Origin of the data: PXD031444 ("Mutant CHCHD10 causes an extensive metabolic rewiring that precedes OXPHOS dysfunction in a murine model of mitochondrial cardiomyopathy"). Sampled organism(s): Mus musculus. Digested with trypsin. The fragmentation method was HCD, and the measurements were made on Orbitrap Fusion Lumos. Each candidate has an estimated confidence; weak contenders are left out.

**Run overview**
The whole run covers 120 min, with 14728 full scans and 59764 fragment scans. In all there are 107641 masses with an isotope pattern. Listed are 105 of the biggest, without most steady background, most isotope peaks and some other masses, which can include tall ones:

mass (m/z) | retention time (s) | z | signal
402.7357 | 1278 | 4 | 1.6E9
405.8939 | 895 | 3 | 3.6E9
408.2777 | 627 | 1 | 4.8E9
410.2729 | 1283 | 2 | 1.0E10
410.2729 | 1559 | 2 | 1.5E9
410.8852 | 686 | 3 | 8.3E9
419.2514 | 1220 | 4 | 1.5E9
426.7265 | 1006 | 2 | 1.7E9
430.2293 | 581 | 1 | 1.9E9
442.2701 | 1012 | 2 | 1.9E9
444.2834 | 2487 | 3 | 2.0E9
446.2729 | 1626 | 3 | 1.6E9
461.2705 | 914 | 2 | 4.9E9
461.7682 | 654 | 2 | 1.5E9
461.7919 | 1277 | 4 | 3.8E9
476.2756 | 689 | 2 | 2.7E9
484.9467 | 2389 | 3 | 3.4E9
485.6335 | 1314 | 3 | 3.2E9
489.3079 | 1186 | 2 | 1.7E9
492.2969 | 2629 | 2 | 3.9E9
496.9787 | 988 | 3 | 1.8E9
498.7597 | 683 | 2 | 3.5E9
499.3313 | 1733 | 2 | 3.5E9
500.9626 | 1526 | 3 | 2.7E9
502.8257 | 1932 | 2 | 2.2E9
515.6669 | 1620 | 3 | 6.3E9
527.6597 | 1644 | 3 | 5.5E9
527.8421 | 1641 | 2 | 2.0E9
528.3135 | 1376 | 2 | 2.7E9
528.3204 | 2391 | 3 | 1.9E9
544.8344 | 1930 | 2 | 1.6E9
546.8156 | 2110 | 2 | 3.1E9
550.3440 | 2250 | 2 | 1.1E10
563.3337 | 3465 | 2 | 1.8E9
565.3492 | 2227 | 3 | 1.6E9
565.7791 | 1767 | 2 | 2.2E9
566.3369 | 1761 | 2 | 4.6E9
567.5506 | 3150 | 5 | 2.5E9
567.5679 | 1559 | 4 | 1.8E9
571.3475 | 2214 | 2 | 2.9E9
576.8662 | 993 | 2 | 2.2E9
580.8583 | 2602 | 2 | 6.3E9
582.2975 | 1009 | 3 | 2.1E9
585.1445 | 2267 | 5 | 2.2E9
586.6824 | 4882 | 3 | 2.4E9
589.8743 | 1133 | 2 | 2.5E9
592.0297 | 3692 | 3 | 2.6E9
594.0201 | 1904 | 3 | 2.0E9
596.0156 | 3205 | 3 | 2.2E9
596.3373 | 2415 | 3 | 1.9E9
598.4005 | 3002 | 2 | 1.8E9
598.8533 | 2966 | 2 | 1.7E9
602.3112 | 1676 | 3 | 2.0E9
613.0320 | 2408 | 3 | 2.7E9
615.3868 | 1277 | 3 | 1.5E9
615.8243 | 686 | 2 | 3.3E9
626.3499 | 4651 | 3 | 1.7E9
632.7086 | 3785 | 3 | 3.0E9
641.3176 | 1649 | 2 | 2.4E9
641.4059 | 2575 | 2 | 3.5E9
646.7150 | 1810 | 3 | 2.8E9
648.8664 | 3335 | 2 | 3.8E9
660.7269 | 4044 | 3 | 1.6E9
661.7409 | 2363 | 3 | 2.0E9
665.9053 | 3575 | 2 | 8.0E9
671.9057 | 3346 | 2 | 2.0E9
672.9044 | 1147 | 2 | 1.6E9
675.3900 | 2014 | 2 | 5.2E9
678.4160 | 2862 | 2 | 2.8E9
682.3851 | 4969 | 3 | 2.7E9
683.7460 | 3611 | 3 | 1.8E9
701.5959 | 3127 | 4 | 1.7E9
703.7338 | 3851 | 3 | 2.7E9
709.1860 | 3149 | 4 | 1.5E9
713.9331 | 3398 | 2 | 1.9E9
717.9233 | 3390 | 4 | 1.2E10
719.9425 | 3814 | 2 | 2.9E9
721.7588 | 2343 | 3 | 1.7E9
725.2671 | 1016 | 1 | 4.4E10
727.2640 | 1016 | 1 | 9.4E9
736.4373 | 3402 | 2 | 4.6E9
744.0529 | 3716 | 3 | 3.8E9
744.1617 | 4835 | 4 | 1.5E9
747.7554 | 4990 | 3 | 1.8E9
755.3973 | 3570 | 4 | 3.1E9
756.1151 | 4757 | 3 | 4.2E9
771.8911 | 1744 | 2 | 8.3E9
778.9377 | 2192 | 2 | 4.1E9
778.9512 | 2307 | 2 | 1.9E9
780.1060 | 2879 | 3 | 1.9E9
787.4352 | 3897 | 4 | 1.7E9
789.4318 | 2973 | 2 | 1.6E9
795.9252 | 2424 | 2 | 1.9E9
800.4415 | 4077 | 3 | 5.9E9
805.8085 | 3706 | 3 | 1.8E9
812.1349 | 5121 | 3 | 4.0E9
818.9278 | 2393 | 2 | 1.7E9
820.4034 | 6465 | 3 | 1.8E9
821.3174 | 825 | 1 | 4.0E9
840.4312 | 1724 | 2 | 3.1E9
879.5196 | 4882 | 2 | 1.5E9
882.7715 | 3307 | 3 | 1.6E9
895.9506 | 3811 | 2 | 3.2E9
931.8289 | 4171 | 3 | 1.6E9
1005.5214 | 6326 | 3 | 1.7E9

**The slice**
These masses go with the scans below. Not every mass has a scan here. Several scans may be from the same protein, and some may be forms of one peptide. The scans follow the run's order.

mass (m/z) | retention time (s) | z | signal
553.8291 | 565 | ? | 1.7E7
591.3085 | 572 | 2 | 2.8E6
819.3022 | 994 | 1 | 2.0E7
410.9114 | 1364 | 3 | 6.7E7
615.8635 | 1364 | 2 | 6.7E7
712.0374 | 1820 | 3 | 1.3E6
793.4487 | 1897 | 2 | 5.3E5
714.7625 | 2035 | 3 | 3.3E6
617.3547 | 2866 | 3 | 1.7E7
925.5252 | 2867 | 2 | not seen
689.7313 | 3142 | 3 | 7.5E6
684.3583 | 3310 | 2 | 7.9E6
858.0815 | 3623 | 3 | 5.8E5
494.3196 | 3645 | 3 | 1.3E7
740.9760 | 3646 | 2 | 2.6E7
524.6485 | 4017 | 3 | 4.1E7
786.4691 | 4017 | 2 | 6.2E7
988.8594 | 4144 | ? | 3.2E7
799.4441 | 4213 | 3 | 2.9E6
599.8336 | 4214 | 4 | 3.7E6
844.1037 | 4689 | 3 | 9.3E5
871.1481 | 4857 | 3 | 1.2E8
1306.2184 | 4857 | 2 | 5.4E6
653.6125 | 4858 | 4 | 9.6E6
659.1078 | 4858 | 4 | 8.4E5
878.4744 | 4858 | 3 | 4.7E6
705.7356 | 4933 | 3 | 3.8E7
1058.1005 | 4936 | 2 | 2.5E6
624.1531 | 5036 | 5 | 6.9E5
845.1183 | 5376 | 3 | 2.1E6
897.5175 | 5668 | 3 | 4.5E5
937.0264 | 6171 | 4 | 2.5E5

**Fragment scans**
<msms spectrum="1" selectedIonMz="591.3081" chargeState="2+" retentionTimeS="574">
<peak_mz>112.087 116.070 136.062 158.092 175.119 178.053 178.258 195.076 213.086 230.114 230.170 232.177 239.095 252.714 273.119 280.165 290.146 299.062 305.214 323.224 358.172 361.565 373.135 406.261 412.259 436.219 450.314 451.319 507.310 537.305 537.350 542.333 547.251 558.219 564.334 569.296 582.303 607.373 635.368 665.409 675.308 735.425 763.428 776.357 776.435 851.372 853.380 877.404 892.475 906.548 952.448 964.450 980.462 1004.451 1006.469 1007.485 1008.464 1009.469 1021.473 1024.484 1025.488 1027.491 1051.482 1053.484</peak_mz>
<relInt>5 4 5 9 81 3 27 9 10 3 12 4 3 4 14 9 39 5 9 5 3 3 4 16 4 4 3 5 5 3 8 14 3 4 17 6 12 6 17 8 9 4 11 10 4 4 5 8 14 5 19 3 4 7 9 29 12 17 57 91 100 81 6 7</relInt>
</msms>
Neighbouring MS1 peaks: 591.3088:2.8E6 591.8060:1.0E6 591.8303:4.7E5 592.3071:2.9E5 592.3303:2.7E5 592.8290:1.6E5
Labelled peaks: 175.119 y1; 290.146 y2; 547.251 y4; 675.308 y6; 776.357 y7; 406.261 b1; 507.310 b2; 564.334 b3; 635.368 b4; 763.428 b5; 892.475 b6; 1007.485 b7; 158.092 y1-NH3; 273.119 y2-NH3; 607.373 a4; 582.303 parent-H2O²⁺; 230.114 internal TGA; 358.172 internal TGAQ; 373.135 internal QED; 112.087 imm(R-NH3); 305.214 tag ion
Likeliest peptide: [+304.2071]-TTGAQEDR (99%)
From: Cytoplasmic dynein 1 light intermediate chain 1 (Dync1li1, Q8R1Q8)

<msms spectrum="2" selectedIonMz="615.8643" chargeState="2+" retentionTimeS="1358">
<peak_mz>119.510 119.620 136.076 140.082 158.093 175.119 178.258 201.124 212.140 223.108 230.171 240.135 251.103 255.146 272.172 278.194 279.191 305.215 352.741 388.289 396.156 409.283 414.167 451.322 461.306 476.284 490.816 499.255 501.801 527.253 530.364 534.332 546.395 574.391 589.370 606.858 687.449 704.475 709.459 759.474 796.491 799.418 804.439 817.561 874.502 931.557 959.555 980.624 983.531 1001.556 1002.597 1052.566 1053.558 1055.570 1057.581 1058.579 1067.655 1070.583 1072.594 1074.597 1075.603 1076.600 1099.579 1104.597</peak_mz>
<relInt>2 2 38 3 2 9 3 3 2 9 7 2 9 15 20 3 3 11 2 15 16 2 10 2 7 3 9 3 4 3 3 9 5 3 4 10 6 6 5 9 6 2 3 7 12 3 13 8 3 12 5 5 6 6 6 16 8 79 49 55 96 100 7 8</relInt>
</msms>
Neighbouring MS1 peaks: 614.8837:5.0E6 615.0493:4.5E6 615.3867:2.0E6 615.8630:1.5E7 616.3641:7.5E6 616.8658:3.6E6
Labelled peaks: 175.119 y1; 272.172 y2; 704.475 y3; 817.561 y4; 409.283 y4²⁺; 980.624 y5; 490.816 y5²⁺; 1067.655 y6; 534.332 y6²⁺; 251.103 b2; 414.167 b3; 527.253 b4; 959.555 b5; 158.093 y1-NH3; 255.146 y2-NH3; 687.449 y3-NH3; 396.156 b3-H2O; 223.108 a2; 499.255 a4; 931.557 a5; 606.858 parent-H2O²⁺; 709.459 internal YLK[+304.2071]; 796.491 internal SYLK[+304.2071]; 136.076 imm(Y); 305.215 tag ion
Likeliest peptide: YSYLK[+304.2071]PR (99%)
From: ATP synthase F(0) complex subunit e, mitochondrial (Atp5me, Q06185)

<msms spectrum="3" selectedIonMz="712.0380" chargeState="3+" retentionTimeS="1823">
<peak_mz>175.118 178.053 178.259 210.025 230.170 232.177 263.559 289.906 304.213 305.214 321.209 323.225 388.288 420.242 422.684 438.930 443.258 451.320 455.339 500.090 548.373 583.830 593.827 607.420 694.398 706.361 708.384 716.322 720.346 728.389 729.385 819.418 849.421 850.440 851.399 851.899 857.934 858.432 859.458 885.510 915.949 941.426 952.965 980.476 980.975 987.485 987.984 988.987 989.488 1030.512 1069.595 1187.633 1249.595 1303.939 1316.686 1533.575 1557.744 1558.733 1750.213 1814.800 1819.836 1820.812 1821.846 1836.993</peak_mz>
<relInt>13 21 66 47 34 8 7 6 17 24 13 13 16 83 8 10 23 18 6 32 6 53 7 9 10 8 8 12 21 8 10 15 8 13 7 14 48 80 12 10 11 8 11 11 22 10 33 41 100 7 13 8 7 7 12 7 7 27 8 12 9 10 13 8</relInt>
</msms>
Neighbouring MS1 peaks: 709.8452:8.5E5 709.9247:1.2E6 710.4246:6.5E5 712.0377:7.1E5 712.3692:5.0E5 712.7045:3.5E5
Labelled peaks: 451.320 y1; 607.420 y2; 304.213 y2²⁺; 885.510 y4; 443.258 y4²⁺; 593.827 y7²⁺; 857.934 y13²⁺; 420.242 b1; 720.346 b5; 819.418 b6; 1249.595 b10; 849.421 y13-NH3²⁺; 706.361 parent-NH3³⁺; 305.214 tag ion; 858.432 y13²⁺ M+1
Likeliest peptide: [+304.2071]-N[+0.9840]GGGEVESVDYDRK[+304.2071] (99%)
From: N-myc-interactor (Nmi, O35309)

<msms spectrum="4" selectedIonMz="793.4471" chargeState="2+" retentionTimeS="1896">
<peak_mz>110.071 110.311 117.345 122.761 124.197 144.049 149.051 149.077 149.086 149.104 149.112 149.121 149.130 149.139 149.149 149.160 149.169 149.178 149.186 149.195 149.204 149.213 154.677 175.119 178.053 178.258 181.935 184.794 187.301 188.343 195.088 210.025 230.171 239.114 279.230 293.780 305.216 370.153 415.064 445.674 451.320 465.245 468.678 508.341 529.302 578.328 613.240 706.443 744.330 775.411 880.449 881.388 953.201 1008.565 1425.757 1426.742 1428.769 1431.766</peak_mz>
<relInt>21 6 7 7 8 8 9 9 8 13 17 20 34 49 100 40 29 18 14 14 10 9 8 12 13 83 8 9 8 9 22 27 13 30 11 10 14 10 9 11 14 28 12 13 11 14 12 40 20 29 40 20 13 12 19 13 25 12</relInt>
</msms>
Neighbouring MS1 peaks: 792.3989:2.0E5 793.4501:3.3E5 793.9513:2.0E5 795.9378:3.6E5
Labelled peaks: 451.320 y1; 508.341 y2; 706.443 y4; 1008.565 y7; 465.245 b1; 578.328 b2; 880.449 b5; 305.216 tag ion
Likeliest peptide: [+304.2071]-C[+57.0215]ISTNPTGK[+304.2071] (90%)
From: Complement factor H-related 1 (Cfhr1, Q61406)

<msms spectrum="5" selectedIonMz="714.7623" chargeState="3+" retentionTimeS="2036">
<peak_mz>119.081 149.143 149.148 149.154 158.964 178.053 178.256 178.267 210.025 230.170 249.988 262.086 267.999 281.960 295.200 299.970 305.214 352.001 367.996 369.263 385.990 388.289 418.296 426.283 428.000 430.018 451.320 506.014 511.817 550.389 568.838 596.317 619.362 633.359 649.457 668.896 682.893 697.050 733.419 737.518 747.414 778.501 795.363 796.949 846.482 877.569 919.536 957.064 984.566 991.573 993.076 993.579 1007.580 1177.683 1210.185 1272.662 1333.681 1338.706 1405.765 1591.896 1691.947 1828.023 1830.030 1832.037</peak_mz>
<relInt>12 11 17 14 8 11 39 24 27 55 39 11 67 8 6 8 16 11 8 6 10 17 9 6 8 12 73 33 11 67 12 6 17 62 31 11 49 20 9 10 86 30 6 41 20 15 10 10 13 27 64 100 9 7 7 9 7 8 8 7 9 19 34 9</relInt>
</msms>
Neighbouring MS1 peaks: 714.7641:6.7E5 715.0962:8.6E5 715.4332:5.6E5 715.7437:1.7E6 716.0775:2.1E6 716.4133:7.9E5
Labelled peaks: 451.320 y1; 550.389 y2; 649.457 y3; 778.501 y4; 877.569 y5; 1177.683 y9; 1405.765 y11; 737.518 b1; 369.263 b1²⁺; 426.283 b2²⁺; 511.817 b4²⁺; 568.838 b6²⁺; 633.359 b7²⁺; 682.893 b8²⁺; 747.414 b9²⁺; 796.949 b10²⁺; 1691.947 b11; 846.482 b11²⁺; 305.214 tag ion
Likeliest peptide: [+304.2071]-K[+304.2071]NNGGGEVEVVK[+304.2071] (99%)
From: N-myc-interactor (Nmi, O35309)

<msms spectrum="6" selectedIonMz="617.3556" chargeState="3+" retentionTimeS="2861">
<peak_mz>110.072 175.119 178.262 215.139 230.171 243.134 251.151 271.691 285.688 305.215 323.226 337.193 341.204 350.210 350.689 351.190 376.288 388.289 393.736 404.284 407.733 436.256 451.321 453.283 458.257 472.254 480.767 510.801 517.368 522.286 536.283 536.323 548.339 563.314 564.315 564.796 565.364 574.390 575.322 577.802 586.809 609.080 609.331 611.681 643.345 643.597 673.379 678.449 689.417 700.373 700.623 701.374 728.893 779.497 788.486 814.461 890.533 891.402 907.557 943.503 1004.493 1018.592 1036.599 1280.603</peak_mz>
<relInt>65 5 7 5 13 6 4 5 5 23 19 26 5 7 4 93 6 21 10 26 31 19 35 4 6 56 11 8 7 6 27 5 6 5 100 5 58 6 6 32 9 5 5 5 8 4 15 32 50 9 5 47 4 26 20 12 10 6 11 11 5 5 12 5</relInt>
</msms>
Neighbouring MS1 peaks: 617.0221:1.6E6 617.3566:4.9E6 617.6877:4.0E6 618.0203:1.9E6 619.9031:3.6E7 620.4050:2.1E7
Labelled peaks: 451.321 y1; 565.364 y2; 678.449 y3; 779.497 y4; 907.557 y5; 1036.599 y6; 436.256 b1; 564.315 b2; 701.374 b3; 351.190 b3²⁺; 814.461 b4; 407.733 b4²⁺; 943.503 b5; 472.254 b5²⁺; 536.283 b6²⁺; 586.809 b7²⁺; 643.345 b8²⁺; 700.373 b9²⁺; 548.339 y2-NH3; 890.533 y5-NH3; 1018.592 y6-H2O; 577.802 b7-H2O²⁺; 536.323 a2; 673.379 a3; 611.681 parent-NH3³⁺; 215.139 internal TL; 243.134 internal LE; 251.151 internal HL; 110.072 imm(H); 305.215 tag ion
Likeliest peptide: [+304.2071]-MQHLEQTLNK[+304.2071] (99%)
From: Alpha-1-antitrypsin 1-2 (Serpina1b, P22599) (or a close relative)

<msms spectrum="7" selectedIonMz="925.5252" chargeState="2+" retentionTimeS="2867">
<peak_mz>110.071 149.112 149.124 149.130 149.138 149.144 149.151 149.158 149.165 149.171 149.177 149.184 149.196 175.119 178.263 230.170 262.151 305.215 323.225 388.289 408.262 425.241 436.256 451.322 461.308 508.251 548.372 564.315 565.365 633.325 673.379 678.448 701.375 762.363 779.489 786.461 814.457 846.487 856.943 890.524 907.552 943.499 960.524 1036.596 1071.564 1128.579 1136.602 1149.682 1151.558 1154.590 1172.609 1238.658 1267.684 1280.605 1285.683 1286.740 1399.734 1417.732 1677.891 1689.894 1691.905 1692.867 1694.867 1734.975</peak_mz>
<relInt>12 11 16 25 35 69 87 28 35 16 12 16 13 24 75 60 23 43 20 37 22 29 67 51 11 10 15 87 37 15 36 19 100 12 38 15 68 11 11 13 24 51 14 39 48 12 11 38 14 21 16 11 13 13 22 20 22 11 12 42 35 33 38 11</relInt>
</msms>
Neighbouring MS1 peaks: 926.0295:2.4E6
Same neutral mass as scan 6, in a different charge state and at about the same time. The peaks in common include scan 6's b4, b5, y1, y2, y3, y4, y5 and y6.
Labelled peaks: 451.322 y1; 565.365 y2; 678.448 y3; 779.489 y4; 907.552 y5; 1036.596 y6; 1149.682 y7; 1286.740 y8; 436.256 b1; 564.315 b2; 701.375 b3; 814.457 b4; 943.499 b5; 1071.564 b6; 1172.609 b7; 1285.683 b8; 1399.734 b9; 890.524 y5-NH3; 1154.590 b7-H2O; 1267.684 b8-H2O; 408.262 a1; 673.379 a3; 786.461 a4; 508.251 internal QHLE; 110.071 imm(H); 305.215 tag ion
Likeliest peptide: [+304.2071]-MQHLEQTLNK[+304.2071] (99%)
From: Alpha-1-antitrypsin 1-2 (Serpina1b, P22599) (or a close relative)

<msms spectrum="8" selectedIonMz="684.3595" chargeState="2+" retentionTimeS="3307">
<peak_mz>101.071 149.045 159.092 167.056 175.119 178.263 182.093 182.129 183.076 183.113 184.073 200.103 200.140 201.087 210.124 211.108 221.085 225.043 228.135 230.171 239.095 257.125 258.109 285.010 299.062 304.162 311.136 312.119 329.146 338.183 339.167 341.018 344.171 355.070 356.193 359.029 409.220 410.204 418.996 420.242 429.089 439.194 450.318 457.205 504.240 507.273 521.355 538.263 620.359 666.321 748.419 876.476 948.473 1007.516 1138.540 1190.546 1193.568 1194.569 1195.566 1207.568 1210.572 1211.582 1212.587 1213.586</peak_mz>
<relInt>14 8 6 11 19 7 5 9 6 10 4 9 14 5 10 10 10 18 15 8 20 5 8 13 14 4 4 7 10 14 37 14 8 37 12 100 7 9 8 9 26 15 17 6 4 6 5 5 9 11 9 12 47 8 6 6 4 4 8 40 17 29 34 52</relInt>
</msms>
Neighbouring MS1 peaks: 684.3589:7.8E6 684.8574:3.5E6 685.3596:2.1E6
Labelled peaks: 175.119 y1; 948.473 y7; 420.242 b1; 507.273 b2; 620.359 b3; 748.419 b4; 876.476 b5; 1007.516 b6; 344.171 y2-NH3; 101.071 imm(Q); 159.092 imm(W)
Likeliest peptide: [+304.2071]-DSLQQMWR (90%)
From: Transmembrane protein 177 (Tmem177, Q8BPE4)

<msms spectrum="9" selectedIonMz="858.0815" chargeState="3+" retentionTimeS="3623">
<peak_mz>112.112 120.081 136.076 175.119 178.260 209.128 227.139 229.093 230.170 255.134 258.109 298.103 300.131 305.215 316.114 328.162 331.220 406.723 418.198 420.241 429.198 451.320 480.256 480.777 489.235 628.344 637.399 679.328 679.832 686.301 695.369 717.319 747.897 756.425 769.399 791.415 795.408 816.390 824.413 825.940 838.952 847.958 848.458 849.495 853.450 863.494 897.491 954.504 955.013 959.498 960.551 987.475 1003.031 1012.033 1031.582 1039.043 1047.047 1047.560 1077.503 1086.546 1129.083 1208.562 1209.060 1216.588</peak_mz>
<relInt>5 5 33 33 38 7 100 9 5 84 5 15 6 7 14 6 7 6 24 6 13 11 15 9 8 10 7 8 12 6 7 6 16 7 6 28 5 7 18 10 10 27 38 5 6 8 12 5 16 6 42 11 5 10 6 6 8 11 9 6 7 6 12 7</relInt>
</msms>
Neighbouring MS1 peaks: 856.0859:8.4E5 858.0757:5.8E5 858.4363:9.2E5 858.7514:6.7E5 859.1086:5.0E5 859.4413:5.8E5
Labelled peaks: 175.119 y1; 331.220 y2; 406.723 y7²⁺; 959.498 y8; 480.256 y8²⁺; 679.328 y12²⁺; 420.241 b1; 695.369 b3; 824.413 b4; 987.475 b5; 1086.546 b6; 795.408 y7-NH3; 120.081 imm(F); 136.076 imm(Y); 305.215 tag ion; 679.832 y12²⁺ M+1
Likeliest peptide: [+304.2071]-DFQEYVEPGEDFPASPQ[+0.9840]RR (95%)
From: Cytoplasmic dynein 1 light intermediate chain 1 (Dync1li1, Q8R1Q8)

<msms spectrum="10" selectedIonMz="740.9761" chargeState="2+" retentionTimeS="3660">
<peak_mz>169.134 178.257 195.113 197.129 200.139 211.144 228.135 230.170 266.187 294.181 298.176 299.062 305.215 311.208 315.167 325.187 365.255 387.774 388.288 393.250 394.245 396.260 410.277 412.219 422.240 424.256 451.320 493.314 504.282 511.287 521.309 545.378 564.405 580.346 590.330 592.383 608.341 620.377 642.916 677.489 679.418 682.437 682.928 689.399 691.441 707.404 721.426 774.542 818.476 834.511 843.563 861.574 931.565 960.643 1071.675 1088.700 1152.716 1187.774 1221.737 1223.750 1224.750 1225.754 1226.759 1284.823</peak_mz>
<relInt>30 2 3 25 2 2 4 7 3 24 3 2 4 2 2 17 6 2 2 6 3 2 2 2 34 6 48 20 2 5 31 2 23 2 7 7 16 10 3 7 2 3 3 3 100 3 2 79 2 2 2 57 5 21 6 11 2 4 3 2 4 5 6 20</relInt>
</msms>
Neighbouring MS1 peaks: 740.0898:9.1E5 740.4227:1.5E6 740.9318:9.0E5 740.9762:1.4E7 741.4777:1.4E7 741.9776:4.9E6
Labelled peaks: 451.320 y1; 564.405 y2; 677.489 y3; 774.542 y4; 861.574 y5; 960.643 y6; 1088.700 y7; 1187.774 y8; 1284.823 y9; 642.916 y9²⁺; 691.441 y10²⁺; 197.129 b2; 294.181 b3; 393.250 b4; 521.309 b5; 620.377 b6; 707.404 b7; 843.563 y5-H2O; 1071.675 y7-NH3; 682.437 y10-H2O²⁺; 682.928 y10-NH3²⁺; 504.282 b5-NH3; 689.399 b7-H2O; 169.134 a2; 266.187 a3; 365.255 a4; 493.314 a5; 592.383 a6; 679.418 a7; 195.113 internal PP; 200.139 internal VQ-CO; 211.144 internal PL; 228.135 internal VQ; 298.176 internal SPL; 315.167 internal QVS; 325.187 internal PVQ; 412.219 internal QVSP; 422.240 internal PPVQ; 424.256 internal PVQV; 511.287 internal PVQVS; 608.341 internal PPVQVS; 305.215 tag ion
Likeliest peptide: VPPVQVSPLIK[+304.2071] (99%)
From: ATP synthase F(0) complex subunit e, mitochondrial (Atp5me, Q06185)

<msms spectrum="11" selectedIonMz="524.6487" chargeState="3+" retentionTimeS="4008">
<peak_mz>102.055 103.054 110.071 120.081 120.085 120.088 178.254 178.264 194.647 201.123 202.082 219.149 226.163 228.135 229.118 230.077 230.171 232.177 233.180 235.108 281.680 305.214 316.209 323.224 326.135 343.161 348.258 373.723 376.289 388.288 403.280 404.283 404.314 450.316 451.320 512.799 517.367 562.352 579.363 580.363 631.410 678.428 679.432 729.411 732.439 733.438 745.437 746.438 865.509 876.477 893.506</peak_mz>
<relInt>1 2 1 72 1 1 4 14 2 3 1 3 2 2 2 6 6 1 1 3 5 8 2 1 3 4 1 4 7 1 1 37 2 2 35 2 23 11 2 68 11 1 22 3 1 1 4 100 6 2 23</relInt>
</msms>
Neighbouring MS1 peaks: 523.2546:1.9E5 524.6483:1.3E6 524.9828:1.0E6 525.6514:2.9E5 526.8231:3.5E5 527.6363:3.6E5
Labelled peaks: 451.320 y1; 226.163 y1²⁺; 580.363 y2; 679.432 y3; 404.283 b1; 517.367 b2; 631.410 b3; 746.438 b4; 893.506 b5; 562.352 y2-H2O; 281.680 y2-H2O²⁺; 729.411 b4-NH3; 876.477 b5-NH3; 376.289 a1; 865.509 a5; 201.123 internal VE-CO; 202.082 internal ND-CO; 228.135 internal IN; 229.118 internal VE; 230.077 internal ND; 343.161 internal IND; 102.055 imm(E); 120.081 imm(F); 305.214 tag ion
Likeliest peptide: [+304.2071]-VINDFVEK[+304.2071] (99%)
From: Alpha-1-antitrypsin 1-2 (Serpina1b, P22599) (or a close relative)

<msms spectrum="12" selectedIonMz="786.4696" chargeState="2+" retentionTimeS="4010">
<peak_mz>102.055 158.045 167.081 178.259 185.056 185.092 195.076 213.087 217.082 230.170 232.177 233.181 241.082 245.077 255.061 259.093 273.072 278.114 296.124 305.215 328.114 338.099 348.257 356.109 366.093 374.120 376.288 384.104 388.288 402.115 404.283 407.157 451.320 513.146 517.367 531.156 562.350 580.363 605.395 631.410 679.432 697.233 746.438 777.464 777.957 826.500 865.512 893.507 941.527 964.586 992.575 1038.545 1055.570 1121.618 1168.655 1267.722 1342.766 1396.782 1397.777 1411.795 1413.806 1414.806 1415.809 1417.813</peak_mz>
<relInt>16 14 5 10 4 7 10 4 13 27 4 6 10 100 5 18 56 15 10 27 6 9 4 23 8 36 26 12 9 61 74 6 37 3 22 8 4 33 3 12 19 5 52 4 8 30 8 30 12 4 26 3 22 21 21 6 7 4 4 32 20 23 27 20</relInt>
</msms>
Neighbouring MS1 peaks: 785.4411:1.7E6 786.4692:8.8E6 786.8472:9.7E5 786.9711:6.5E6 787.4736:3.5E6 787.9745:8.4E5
The same neutral mass as scan 11, in a different charge state and at about the same time. Shared peaks include scan 11's b1, b2, b3, b4, b5, y1, y2 and y3.
Labelled peaks: 451.320 y1; 580.363 y2; 679.432 y3; 826.500 y4; 941.527 y5; 1055.570 y6; 1168.655 y7; 404.283 b1; 517.367 b2; 631.410 b3; 746.438 b4; 893.507 b5; 992.575 b6; 1121.618 b7; 562.350 y2-H2O; 1038.545 y6-NH3; 376.288 a1; 865.512 a5; 964.586 a6; 777.464 parent-H2O²⁺; 777.957 parent-NH3²⁺; 102.055 imm(E); 305.215 tag ion
Likeliest peptide: [+304.2071]-VINDFVEK[+304.2071] (99%)
From: Alpha-1-antitrypsin 1-2 (Serpina1b, P22599) (or a close relative)

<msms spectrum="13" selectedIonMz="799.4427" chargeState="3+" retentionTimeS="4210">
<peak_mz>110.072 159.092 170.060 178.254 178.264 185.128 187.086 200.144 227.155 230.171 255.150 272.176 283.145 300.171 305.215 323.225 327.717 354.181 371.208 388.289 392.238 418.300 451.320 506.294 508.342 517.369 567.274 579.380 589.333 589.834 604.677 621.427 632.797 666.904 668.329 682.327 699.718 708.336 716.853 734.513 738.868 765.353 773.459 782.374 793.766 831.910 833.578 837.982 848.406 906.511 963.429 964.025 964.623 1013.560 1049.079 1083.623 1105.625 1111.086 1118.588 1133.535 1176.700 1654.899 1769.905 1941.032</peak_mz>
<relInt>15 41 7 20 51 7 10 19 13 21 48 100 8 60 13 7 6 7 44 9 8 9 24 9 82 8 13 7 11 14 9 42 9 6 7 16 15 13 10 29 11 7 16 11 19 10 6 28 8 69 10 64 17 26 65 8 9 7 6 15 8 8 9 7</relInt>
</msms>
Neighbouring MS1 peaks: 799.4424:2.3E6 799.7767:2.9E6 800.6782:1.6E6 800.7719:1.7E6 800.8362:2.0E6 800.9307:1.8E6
Labelled peaks: 451.320 y1; 508.342 y2; 621.427 y3; 734.513 y4; 833.578 y5; 964.623 y6; 1176.700 y8; 666.904 y9²⁺; 773.459 y11²⁺; 837.982 y12²⁺; 906.511 y13²⁺; 964.025 y14²⁺; 1013.560 y15²⁺; 1049.079 y16²⁺; 699.718 y16³⁺; 1105.625 y17²⁺; 300.171 b2; 371.208 b3; 716.853 b12²⁺; 782.374 b13²⁺; 831.910 b14²⁺; 708.336 b12-NH3²⁺; 272.176 a2; 793.766 parent-NH3³⁺; 185.128 internal LA; 110.072 imm(H); 159.092 imm(W); 305.215 tag ion
Likeliest peptide: WLAVDHENVRPDMVLLGK[+304.2071] (99%)
From: Ornithine aminotransferase, mitochondrial (Oat, P29758)

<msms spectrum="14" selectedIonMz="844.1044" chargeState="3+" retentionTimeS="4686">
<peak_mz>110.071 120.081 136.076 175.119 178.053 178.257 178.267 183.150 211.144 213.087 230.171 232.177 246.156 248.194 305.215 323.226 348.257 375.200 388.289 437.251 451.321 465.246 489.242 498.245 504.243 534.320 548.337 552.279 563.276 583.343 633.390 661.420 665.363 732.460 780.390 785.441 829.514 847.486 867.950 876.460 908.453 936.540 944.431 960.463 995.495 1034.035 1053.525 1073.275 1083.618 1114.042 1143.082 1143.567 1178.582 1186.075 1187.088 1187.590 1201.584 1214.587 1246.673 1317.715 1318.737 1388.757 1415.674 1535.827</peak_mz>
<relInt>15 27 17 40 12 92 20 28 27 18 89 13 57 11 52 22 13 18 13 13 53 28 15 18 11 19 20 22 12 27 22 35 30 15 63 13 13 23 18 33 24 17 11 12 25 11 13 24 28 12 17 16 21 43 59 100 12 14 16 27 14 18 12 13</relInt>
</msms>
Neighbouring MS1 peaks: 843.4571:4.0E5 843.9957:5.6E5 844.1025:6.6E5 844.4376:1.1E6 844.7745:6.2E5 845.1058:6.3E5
Labelled peaks: 175.119 y1; 246.156 y2; 375.200 y3; 504.243 y4; 936.540 y5; 1083.618 y6; 1246.673 y7; 1317.715 y8; 1388.757 y9; 1535.827 y10; 465.246 b1; 552.279 b2; 665.363 b3; 780.390 b4; 908.453 b5; 995.495 b6; 1143.082 b14²⁺; 1178.582 b15²⁺; 437.251 a1; 120.081 imm(F); 136.076 imm(Y); 305.215 tag ion
Likeliest peptide: [+304.2071]-C[+57.0215]SLDQSFAAYFK[+304.2071]EEAR (99%)
From: N-myc-interactor (Nmi, O35309)

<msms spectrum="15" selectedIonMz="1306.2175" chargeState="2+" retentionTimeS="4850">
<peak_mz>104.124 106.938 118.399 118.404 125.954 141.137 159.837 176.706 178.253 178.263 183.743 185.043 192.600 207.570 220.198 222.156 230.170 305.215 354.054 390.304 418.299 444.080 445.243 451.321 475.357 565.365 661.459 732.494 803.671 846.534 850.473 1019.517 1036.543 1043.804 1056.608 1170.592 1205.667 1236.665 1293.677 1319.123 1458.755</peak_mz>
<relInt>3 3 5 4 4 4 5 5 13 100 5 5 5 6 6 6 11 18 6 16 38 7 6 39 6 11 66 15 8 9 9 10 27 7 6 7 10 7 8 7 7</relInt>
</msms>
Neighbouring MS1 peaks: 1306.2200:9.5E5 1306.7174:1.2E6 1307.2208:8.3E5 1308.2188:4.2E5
Labelled peaks: 451.321 y1; 661.459 y3; 732.494 y4; 846.534 y5; 1205.667 y8; 418.299 b1; 565.365 b2; 850.473 b5; 1036.543 b7; 1236.665 b9; 1293.677 b10; 1019.517 b7-NH3; 390.304 a1; 305.215 tag ion
Likeliest peptide: [+304.2071]-IFNNGADLSGITEENAPLK[+304.2071] (99%)
From: Alpha-1-antitrypsin 1-2 (Serpina1b, P22599) (or a close relative)

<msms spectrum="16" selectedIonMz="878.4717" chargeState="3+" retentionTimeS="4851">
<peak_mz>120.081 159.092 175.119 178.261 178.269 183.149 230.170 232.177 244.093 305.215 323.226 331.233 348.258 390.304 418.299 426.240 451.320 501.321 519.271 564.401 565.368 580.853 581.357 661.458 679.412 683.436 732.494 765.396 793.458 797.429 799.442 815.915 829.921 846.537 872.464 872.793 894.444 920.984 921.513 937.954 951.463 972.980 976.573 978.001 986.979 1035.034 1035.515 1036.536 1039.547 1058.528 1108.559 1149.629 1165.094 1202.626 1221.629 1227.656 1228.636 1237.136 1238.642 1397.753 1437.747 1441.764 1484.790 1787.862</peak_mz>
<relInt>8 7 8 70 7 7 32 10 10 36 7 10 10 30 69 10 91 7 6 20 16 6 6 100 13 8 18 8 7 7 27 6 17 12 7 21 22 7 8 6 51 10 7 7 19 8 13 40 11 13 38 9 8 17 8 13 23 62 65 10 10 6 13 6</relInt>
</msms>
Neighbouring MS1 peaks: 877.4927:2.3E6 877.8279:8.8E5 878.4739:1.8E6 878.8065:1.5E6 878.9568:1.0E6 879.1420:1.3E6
Against scan 15, this peptide measures about 21.97 Da heavier. Recurring here: scan 15's b1, b2, b7, y1, y3, y4 and y5. Shifted by that mass: that scan's y8 to 1227.656.
Labelled peaks: 451.320 y1; 564.401 y2; 661.458 y3; 331.233 y3²⁺; 732.494 y4; 846.537 y5; 1227.656 y8; 1397.753 y10; 1484.790 y11; 799.442 y12²⁺; 920.984 y15²⁺; 978.001 y16²⁺; 1035.034 y17²⁺; 1108.559 y18²⁺; 418.299 b1; 565.368 b2; 679.412 b3; 793.458 b4; 921.513 b6; 1036.536 b7; 1149.629 b8; 1787.862 b14; 390.304 a1; 872.464 parent-H2O³⁺; 872.793 parent-NH3³⁺; 244.093 internal EN; 120.081 imm(F); 305.215 tag ion
Likeliest peptide: [+304.2071]-IFNNGADLSGITEENAPLK[+304.2071] and a sodium ion in place of a proton (+21.982 Da), position not fixed by the fragments (90%)
From: Alpha-1-antitrypsin 1-2 (Serpina1b, P22599) (or a close relative)

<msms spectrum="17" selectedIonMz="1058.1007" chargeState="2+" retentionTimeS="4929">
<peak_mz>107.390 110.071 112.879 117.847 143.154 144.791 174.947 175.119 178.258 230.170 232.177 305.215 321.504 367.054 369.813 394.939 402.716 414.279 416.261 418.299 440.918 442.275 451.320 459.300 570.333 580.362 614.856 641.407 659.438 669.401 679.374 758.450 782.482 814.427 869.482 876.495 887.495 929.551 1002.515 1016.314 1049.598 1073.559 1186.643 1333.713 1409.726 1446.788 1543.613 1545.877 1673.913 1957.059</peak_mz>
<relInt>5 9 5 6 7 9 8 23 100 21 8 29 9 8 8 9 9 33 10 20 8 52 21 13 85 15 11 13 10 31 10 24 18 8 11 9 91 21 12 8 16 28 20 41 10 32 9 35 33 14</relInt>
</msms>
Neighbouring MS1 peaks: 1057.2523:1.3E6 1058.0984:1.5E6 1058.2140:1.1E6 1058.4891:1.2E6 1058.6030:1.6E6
Labelled peaks: 175.119 y1; 416.261 y4; 758.450 y7; 887.495 y8; 1002.515 y9; 1073.559 y10; 1186.643 y11; 1333.713 y12; 1446.788 y13; 1545.877 y14; 1673.913 y15; 442.275 b1; 570.333 b2; 669.401 b3; 782.482 b4; 929.551 b5; 614.856 b8²⁺; 679.374 b9²⁺; 869.482 y8-H2O; 414.279 a1; 641.407 a3; 110.071 imm(H); 305.215 tag ion
Likeliest peptide: [+304.2071]-HQVLFIADEIQTGLAR (99%)
From: Ornithine aminotransferase, mitochondrial (Oat, P29758)

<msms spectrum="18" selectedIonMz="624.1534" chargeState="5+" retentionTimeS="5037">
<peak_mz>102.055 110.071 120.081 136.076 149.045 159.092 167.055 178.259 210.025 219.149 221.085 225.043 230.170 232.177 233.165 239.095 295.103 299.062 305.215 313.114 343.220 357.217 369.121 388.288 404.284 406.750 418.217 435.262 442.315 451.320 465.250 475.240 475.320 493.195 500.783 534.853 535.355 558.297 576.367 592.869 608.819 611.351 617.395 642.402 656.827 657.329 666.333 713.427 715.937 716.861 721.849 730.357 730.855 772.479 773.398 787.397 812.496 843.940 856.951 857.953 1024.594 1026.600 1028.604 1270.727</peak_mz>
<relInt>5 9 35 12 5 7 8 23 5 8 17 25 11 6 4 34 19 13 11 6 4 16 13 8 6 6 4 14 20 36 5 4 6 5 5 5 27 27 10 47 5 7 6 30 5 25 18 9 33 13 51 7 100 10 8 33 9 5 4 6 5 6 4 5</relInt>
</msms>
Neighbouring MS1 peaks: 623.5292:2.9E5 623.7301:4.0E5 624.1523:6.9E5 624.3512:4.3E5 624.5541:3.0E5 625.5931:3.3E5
Labelled peaks: 451.320 y1; 442.315 y2²⁺; 535.355 y3²⁺; 592.869 y4²⁺; 642.402 y5²⁺; 715.937 y6²⁺; 772.479 y7²⁺; 475.320 b2; 576.367 b3; 713.427 b4; 357.217 b4²⁺; 812.496 b5; 406.750 b5²⁺; 435.262 b6²⁺; 500.783 b7²⁺; 558.297 b8²⁺; 666.333 b10²⁺; 730.855 b11²⁺; 787.397 b12²⁺; 843.940 b13²⁺; 657.329 b10-H2O²⁺; 721.849 b11-H2O²⁺; 102.055 imm(E); 110.071 imm(H); 120.081 imm(F); 159.092 imm(W); 305.215 tag ion
Likeliest peptide: [+304.2071]-AVTHVGMDESEIIFVDWK[+304.2071]K[+304.2071] (99%)
From: Alpha-1-acid glycoprotein 2 (Orm2, P07361) (or a close relative)

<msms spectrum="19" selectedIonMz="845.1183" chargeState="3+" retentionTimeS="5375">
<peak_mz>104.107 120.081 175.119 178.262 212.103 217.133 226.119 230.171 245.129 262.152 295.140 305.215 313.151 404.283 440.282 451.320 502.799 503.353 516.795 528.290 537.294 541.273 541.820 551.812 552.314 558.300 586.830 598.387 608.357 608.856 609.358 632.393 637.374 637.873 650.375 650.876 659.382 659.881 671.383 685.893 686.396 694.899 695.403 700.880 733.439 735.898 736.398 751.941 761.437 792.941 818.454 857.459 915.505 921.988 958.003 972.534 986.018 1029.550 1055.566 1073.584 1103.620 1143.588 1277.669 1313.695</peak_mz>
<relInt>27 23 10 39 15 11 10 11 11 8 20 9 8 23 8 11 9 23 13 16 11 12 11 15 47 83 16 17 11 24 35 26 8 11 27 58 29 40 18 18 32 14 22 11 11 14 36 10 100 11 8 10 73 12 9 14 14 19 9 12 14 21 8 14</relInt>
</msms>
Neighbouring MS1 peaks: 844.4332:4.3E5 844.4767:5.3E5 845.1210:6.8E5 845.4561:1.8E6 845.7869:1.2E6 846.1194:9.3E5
Labelled peaks: 175.119 y1; 262.152 y2; 558.300 y5; 671.383 y6; 818.454 y7; 915.505 y8; 1029.550 y9; 1143.588 y10; 1313.695 y12; 404.283 b1; 503.353 b2; 632.393 b3; 761.437 b4; 972.534 b6; 1073.584 b7; 1277.669 b9; 541.273 y5-NH3; 1055.566 b7-H2O; 733.439 a4; 295.140 internal PNT-H2O; 313.151 internal PNT; 120.081 imm(F); 305.215 tag ion
Likeliest peptide: [+304.2071]-VVEEPNTFGLNNPFLPQASR (99%)
From: N-acetylglucosamine-1-phosphotransferase subunit gamma (Gnptg, Q6S5C2)

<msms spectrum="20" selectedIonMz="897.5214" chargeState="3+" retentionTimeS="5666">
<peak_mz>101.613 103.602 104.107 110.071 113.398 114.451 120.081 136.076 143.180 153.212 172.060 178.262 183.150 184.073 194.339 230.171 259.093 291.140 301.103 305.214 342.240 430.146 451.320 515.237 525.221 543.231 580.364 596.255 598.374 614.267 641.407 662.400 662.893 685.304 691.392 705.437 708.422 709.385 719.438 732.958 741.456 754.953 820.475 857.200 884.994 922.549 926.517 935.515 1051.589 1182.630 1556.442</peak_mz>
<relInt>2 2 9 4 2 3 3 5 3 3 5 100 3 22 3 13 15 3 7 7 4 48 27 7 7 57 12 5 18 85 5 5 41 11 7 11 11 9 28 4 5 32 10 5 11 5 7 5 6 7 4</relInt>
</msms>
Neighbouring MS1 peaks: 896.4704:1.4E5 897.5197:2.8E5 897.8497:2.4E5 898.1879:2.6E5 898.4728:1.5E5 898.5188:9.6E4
Labelled peaks: 451.320 y1; 580.364 y2; 708.422 y3; 922.549 y5; 1051.589 y6; 1182.630 y7; 598.374 b5²⁺; 662.893 b6²⁺; 719.438 b7²⁺; 754.953 b8²⁺; 820.475 b9²⁺; 884.994 b10²⁺; 935.515 b11²⁺; 691.392 y3-NH3; 926.517 b11-H2O²⁺; 305.214 tag ion
Likeliest peptide: [+304.2071]-K[+304.2071]VMLDELAMETLQEK[+304.2071] (90%)
From: GRIP1-associated protein 1 (Gripap1, Q8VD04)

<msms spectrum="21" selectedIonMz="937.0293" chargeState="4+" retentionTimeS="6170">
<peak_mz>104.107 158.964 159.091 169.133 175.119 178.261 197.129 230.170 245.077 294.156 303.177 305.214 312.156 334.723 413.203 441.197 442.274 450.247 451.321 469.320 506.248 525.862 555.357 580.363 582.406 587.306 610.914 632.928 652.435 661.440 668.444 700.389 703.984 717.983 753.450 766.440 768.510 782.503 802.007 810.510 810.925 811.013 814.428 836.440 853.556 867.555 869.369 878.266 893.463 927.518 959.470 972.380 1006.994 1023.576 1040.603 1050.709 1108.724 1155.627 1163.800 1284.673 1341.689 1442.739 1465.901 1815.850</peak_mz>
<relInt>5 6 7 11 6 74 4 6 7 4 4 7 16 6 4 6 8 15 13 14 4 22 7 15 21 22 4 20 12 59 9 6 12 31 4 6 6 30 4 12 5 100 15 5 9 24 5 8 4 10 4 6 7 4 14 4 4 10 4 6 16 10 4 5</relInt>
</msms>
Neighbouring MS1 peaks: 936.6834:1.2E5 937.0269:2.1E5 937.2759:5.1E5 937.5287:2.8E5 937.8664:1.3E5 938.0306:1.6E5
Labelled peaks: 175.119 y1; 303.177 y2; 450.247 y3; 587.306 y4; 294.156 y4²⁺; 700.389 y5; 814.428 y6; 927.518 y7; 1040.603 y8; 1155.627 y9; 1284.673 y10; 1341.689 y11; 1442.739 y12; 1815.850 y15; 469.320 b3²⁺; 1050.709 b4; 525.862 b4²⁺; 1163.800 b5; 582.406 b5²⁺; 632.928 b6²⁺; 661.440 b7²⁺; 717.983 b8²⁺; 782.503 b9²⁺; 811.013 b10²⁺; 867.555 b11²⁺; 1023.576 y8-NH3; 652.435 b7-H2O²⁺; 802.007 b10-H2O²⁺; 169.133 internal PV-CO; 197.129 internal PV; 245.077 internal DE; 312.156 internal PVD; 441.197 internal PVDE; 305.214 tag ion
Likeliest peptide: [+304.2071]-K[+304.2071]TVLLTGLEGIPVDEETGEDLLNIHFQR (90%)
From: N-myc-interactor (Nmi, O35309)

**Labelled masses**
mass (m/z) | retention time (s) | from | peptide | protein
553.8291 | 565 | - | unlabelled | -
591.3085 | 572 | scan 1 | [+304.2071]-TTGAQEDR | Dync1li1
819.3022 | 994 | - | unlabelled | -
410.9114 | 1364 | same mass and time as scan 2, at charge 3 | YSYLK[+304.2071]PR | Atp5me
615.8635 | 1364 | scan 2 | YSYLK[+304.2071]PR | Atp5me
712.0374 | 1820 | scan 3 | [+304.2071]-N[+0.9840]GGGEVESVDYDRK[+304.2071] | Nmi
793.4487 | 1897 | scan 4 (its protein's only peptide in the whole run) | [+304.2071]-C[+57.0215]ISTNPTGK[+304.2071] | Cfhr1 (rests on one peptide)
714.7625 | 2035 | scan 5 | [+304.2071]-K[+304.2071]NNGGGEVEVVK[+304.2071] | Nmi
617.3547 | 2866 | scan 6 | [+304.2071]-MQHLEQTLNK[+304.2071] | Serpina1b (or a close relative)
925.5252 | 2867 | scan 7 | [+304.2071]-MQHLEQTLNK[+304.2071] | Serpina1b (or a close relative)
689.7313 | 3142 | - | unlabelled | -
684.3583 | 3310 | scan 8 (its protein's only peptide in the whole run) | [+304.2071]-DSLQQMWR | Tmem177 (rests on one peptide)
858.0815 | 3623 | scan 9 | [+304.2071]-DFQEYVEPGEDFPASPQ[+0.9840]RR | Dync1li1
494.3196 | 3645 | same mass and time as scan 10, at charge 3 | VPPVQVSPLIK[+304.2071] | Atp5me
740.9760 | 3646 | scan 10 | VPPVQVSPLIK[+304.2071] | Atp5me
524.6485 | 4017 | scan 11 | [+304.2071]-VINDFVEK[+304.2071] | Serpina1b (or a close relative)
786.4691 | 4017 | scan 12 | [+304.2071]-VINDFVEK[+304.2071] | Serpina1b (or a close relative)
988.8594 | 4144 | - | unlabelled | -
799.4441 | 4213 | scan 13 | WLAVDHENVRPDMVLLGK[+304.2071] | Oat
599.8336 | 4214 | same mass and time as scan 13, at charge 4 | WLAVDHENVRPDMVLLGK[+304.2071] | Oat
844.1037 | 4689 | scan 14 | [+304.2071]-C[+57.0215]SLDQSFAAYFK[+304.2071]EEAR | Nmi
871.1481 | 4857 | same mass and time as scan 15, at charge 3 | [+304.2071]-IFNNGADLSGITEENAPLK[+304.2071] | Serpina1b (or a close relative)
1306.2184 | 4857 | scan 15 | [+304.2071]-IFNNGADLSGITEENAPLK[+304.2071] | Serpina1b (or a close relative)
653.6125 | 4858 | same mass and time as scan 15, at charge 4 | [+304.2071]-IFNNGADLSGITEENAPLK[+304.2071] | Serpina1b (or a close relative)
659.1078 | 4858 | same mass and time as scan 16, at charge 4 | [+304.2071]-IFNNGADLSGITEENAPLK[+304.2071] plus a sodium ion in place of a proton (+21.982 Da), site not determined | Serpina1b (or a close relative)
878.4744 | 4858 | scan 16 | [+304.2071]-IFNNGADLSGITEENAPLK[+304.2071] with a sodium ion in place of a proton (+21.982 Da); the site is not settled | Serpina1b (or a close relative)
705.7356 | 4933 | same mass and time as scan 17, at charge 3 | [+304.2071]-HQVLFIADEIQTGLAR | Oat
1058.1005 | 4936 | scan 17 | [+304.2071]-HQVLFIADEIQTGLAR | Oat
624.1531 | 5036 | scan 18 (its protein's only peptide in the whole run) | [+304.2071]-AVTHVGMDESEIIFVDWK[+304.2071]K[+304.2071] | Orm2 (or a close relative) (rests on one peptide)
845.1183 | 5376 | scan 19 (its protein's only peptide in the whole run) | [+304.2071]-VVEEPNTFGLNNPFLPQASR | Gnptg (rests on one peptide)
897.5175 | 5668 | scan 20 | [+304.2071]-K[+304.2071]VMLDELAMETLQEK[+304.2071] | Gripap1
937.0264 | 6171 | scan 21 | [+304.2071]-K[+304.2071]TVLLTGLEGIPVDEETGEDLLNIHFQR | Nmi

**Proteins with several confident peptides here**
- Scans 1 and 9: 2 peptides of Cytoplasmic dynein 1 light intermediate chain 1 (Dync1li1, Q8R1Q8). These scans cover residues 193-219 of its 523 residues.
- Scans 2 and 10: 2 peptides of ATP synthase F(0) complex subunit e, mitochondrial (Atp5me, Q06185). These scans cover residues 2-12 and 30-36 of its 71 residues.
- Scans 3, 5, 14 and 21: 4 peptides of N-myc-interactor (Nmi, O35309). These scans cover residues 187-200 and 256-311 of its 314 residues.
- Scans 6, 7, 11, 12, 15 and 16: 3 peptides of Alpha-1-antitrypsin 1-2 (Serpina1b, P22599). These scans cover residues 174-181, 278-287 and 329-347 of its 413 residues. Each could also come from a close relative.
- Scans 13 and 17: 2 peptides of Ornithine aminotransferase, mitochondrial (Oat, P29758). These scans cover residues 256-271 and 275-292 of its 439 residues.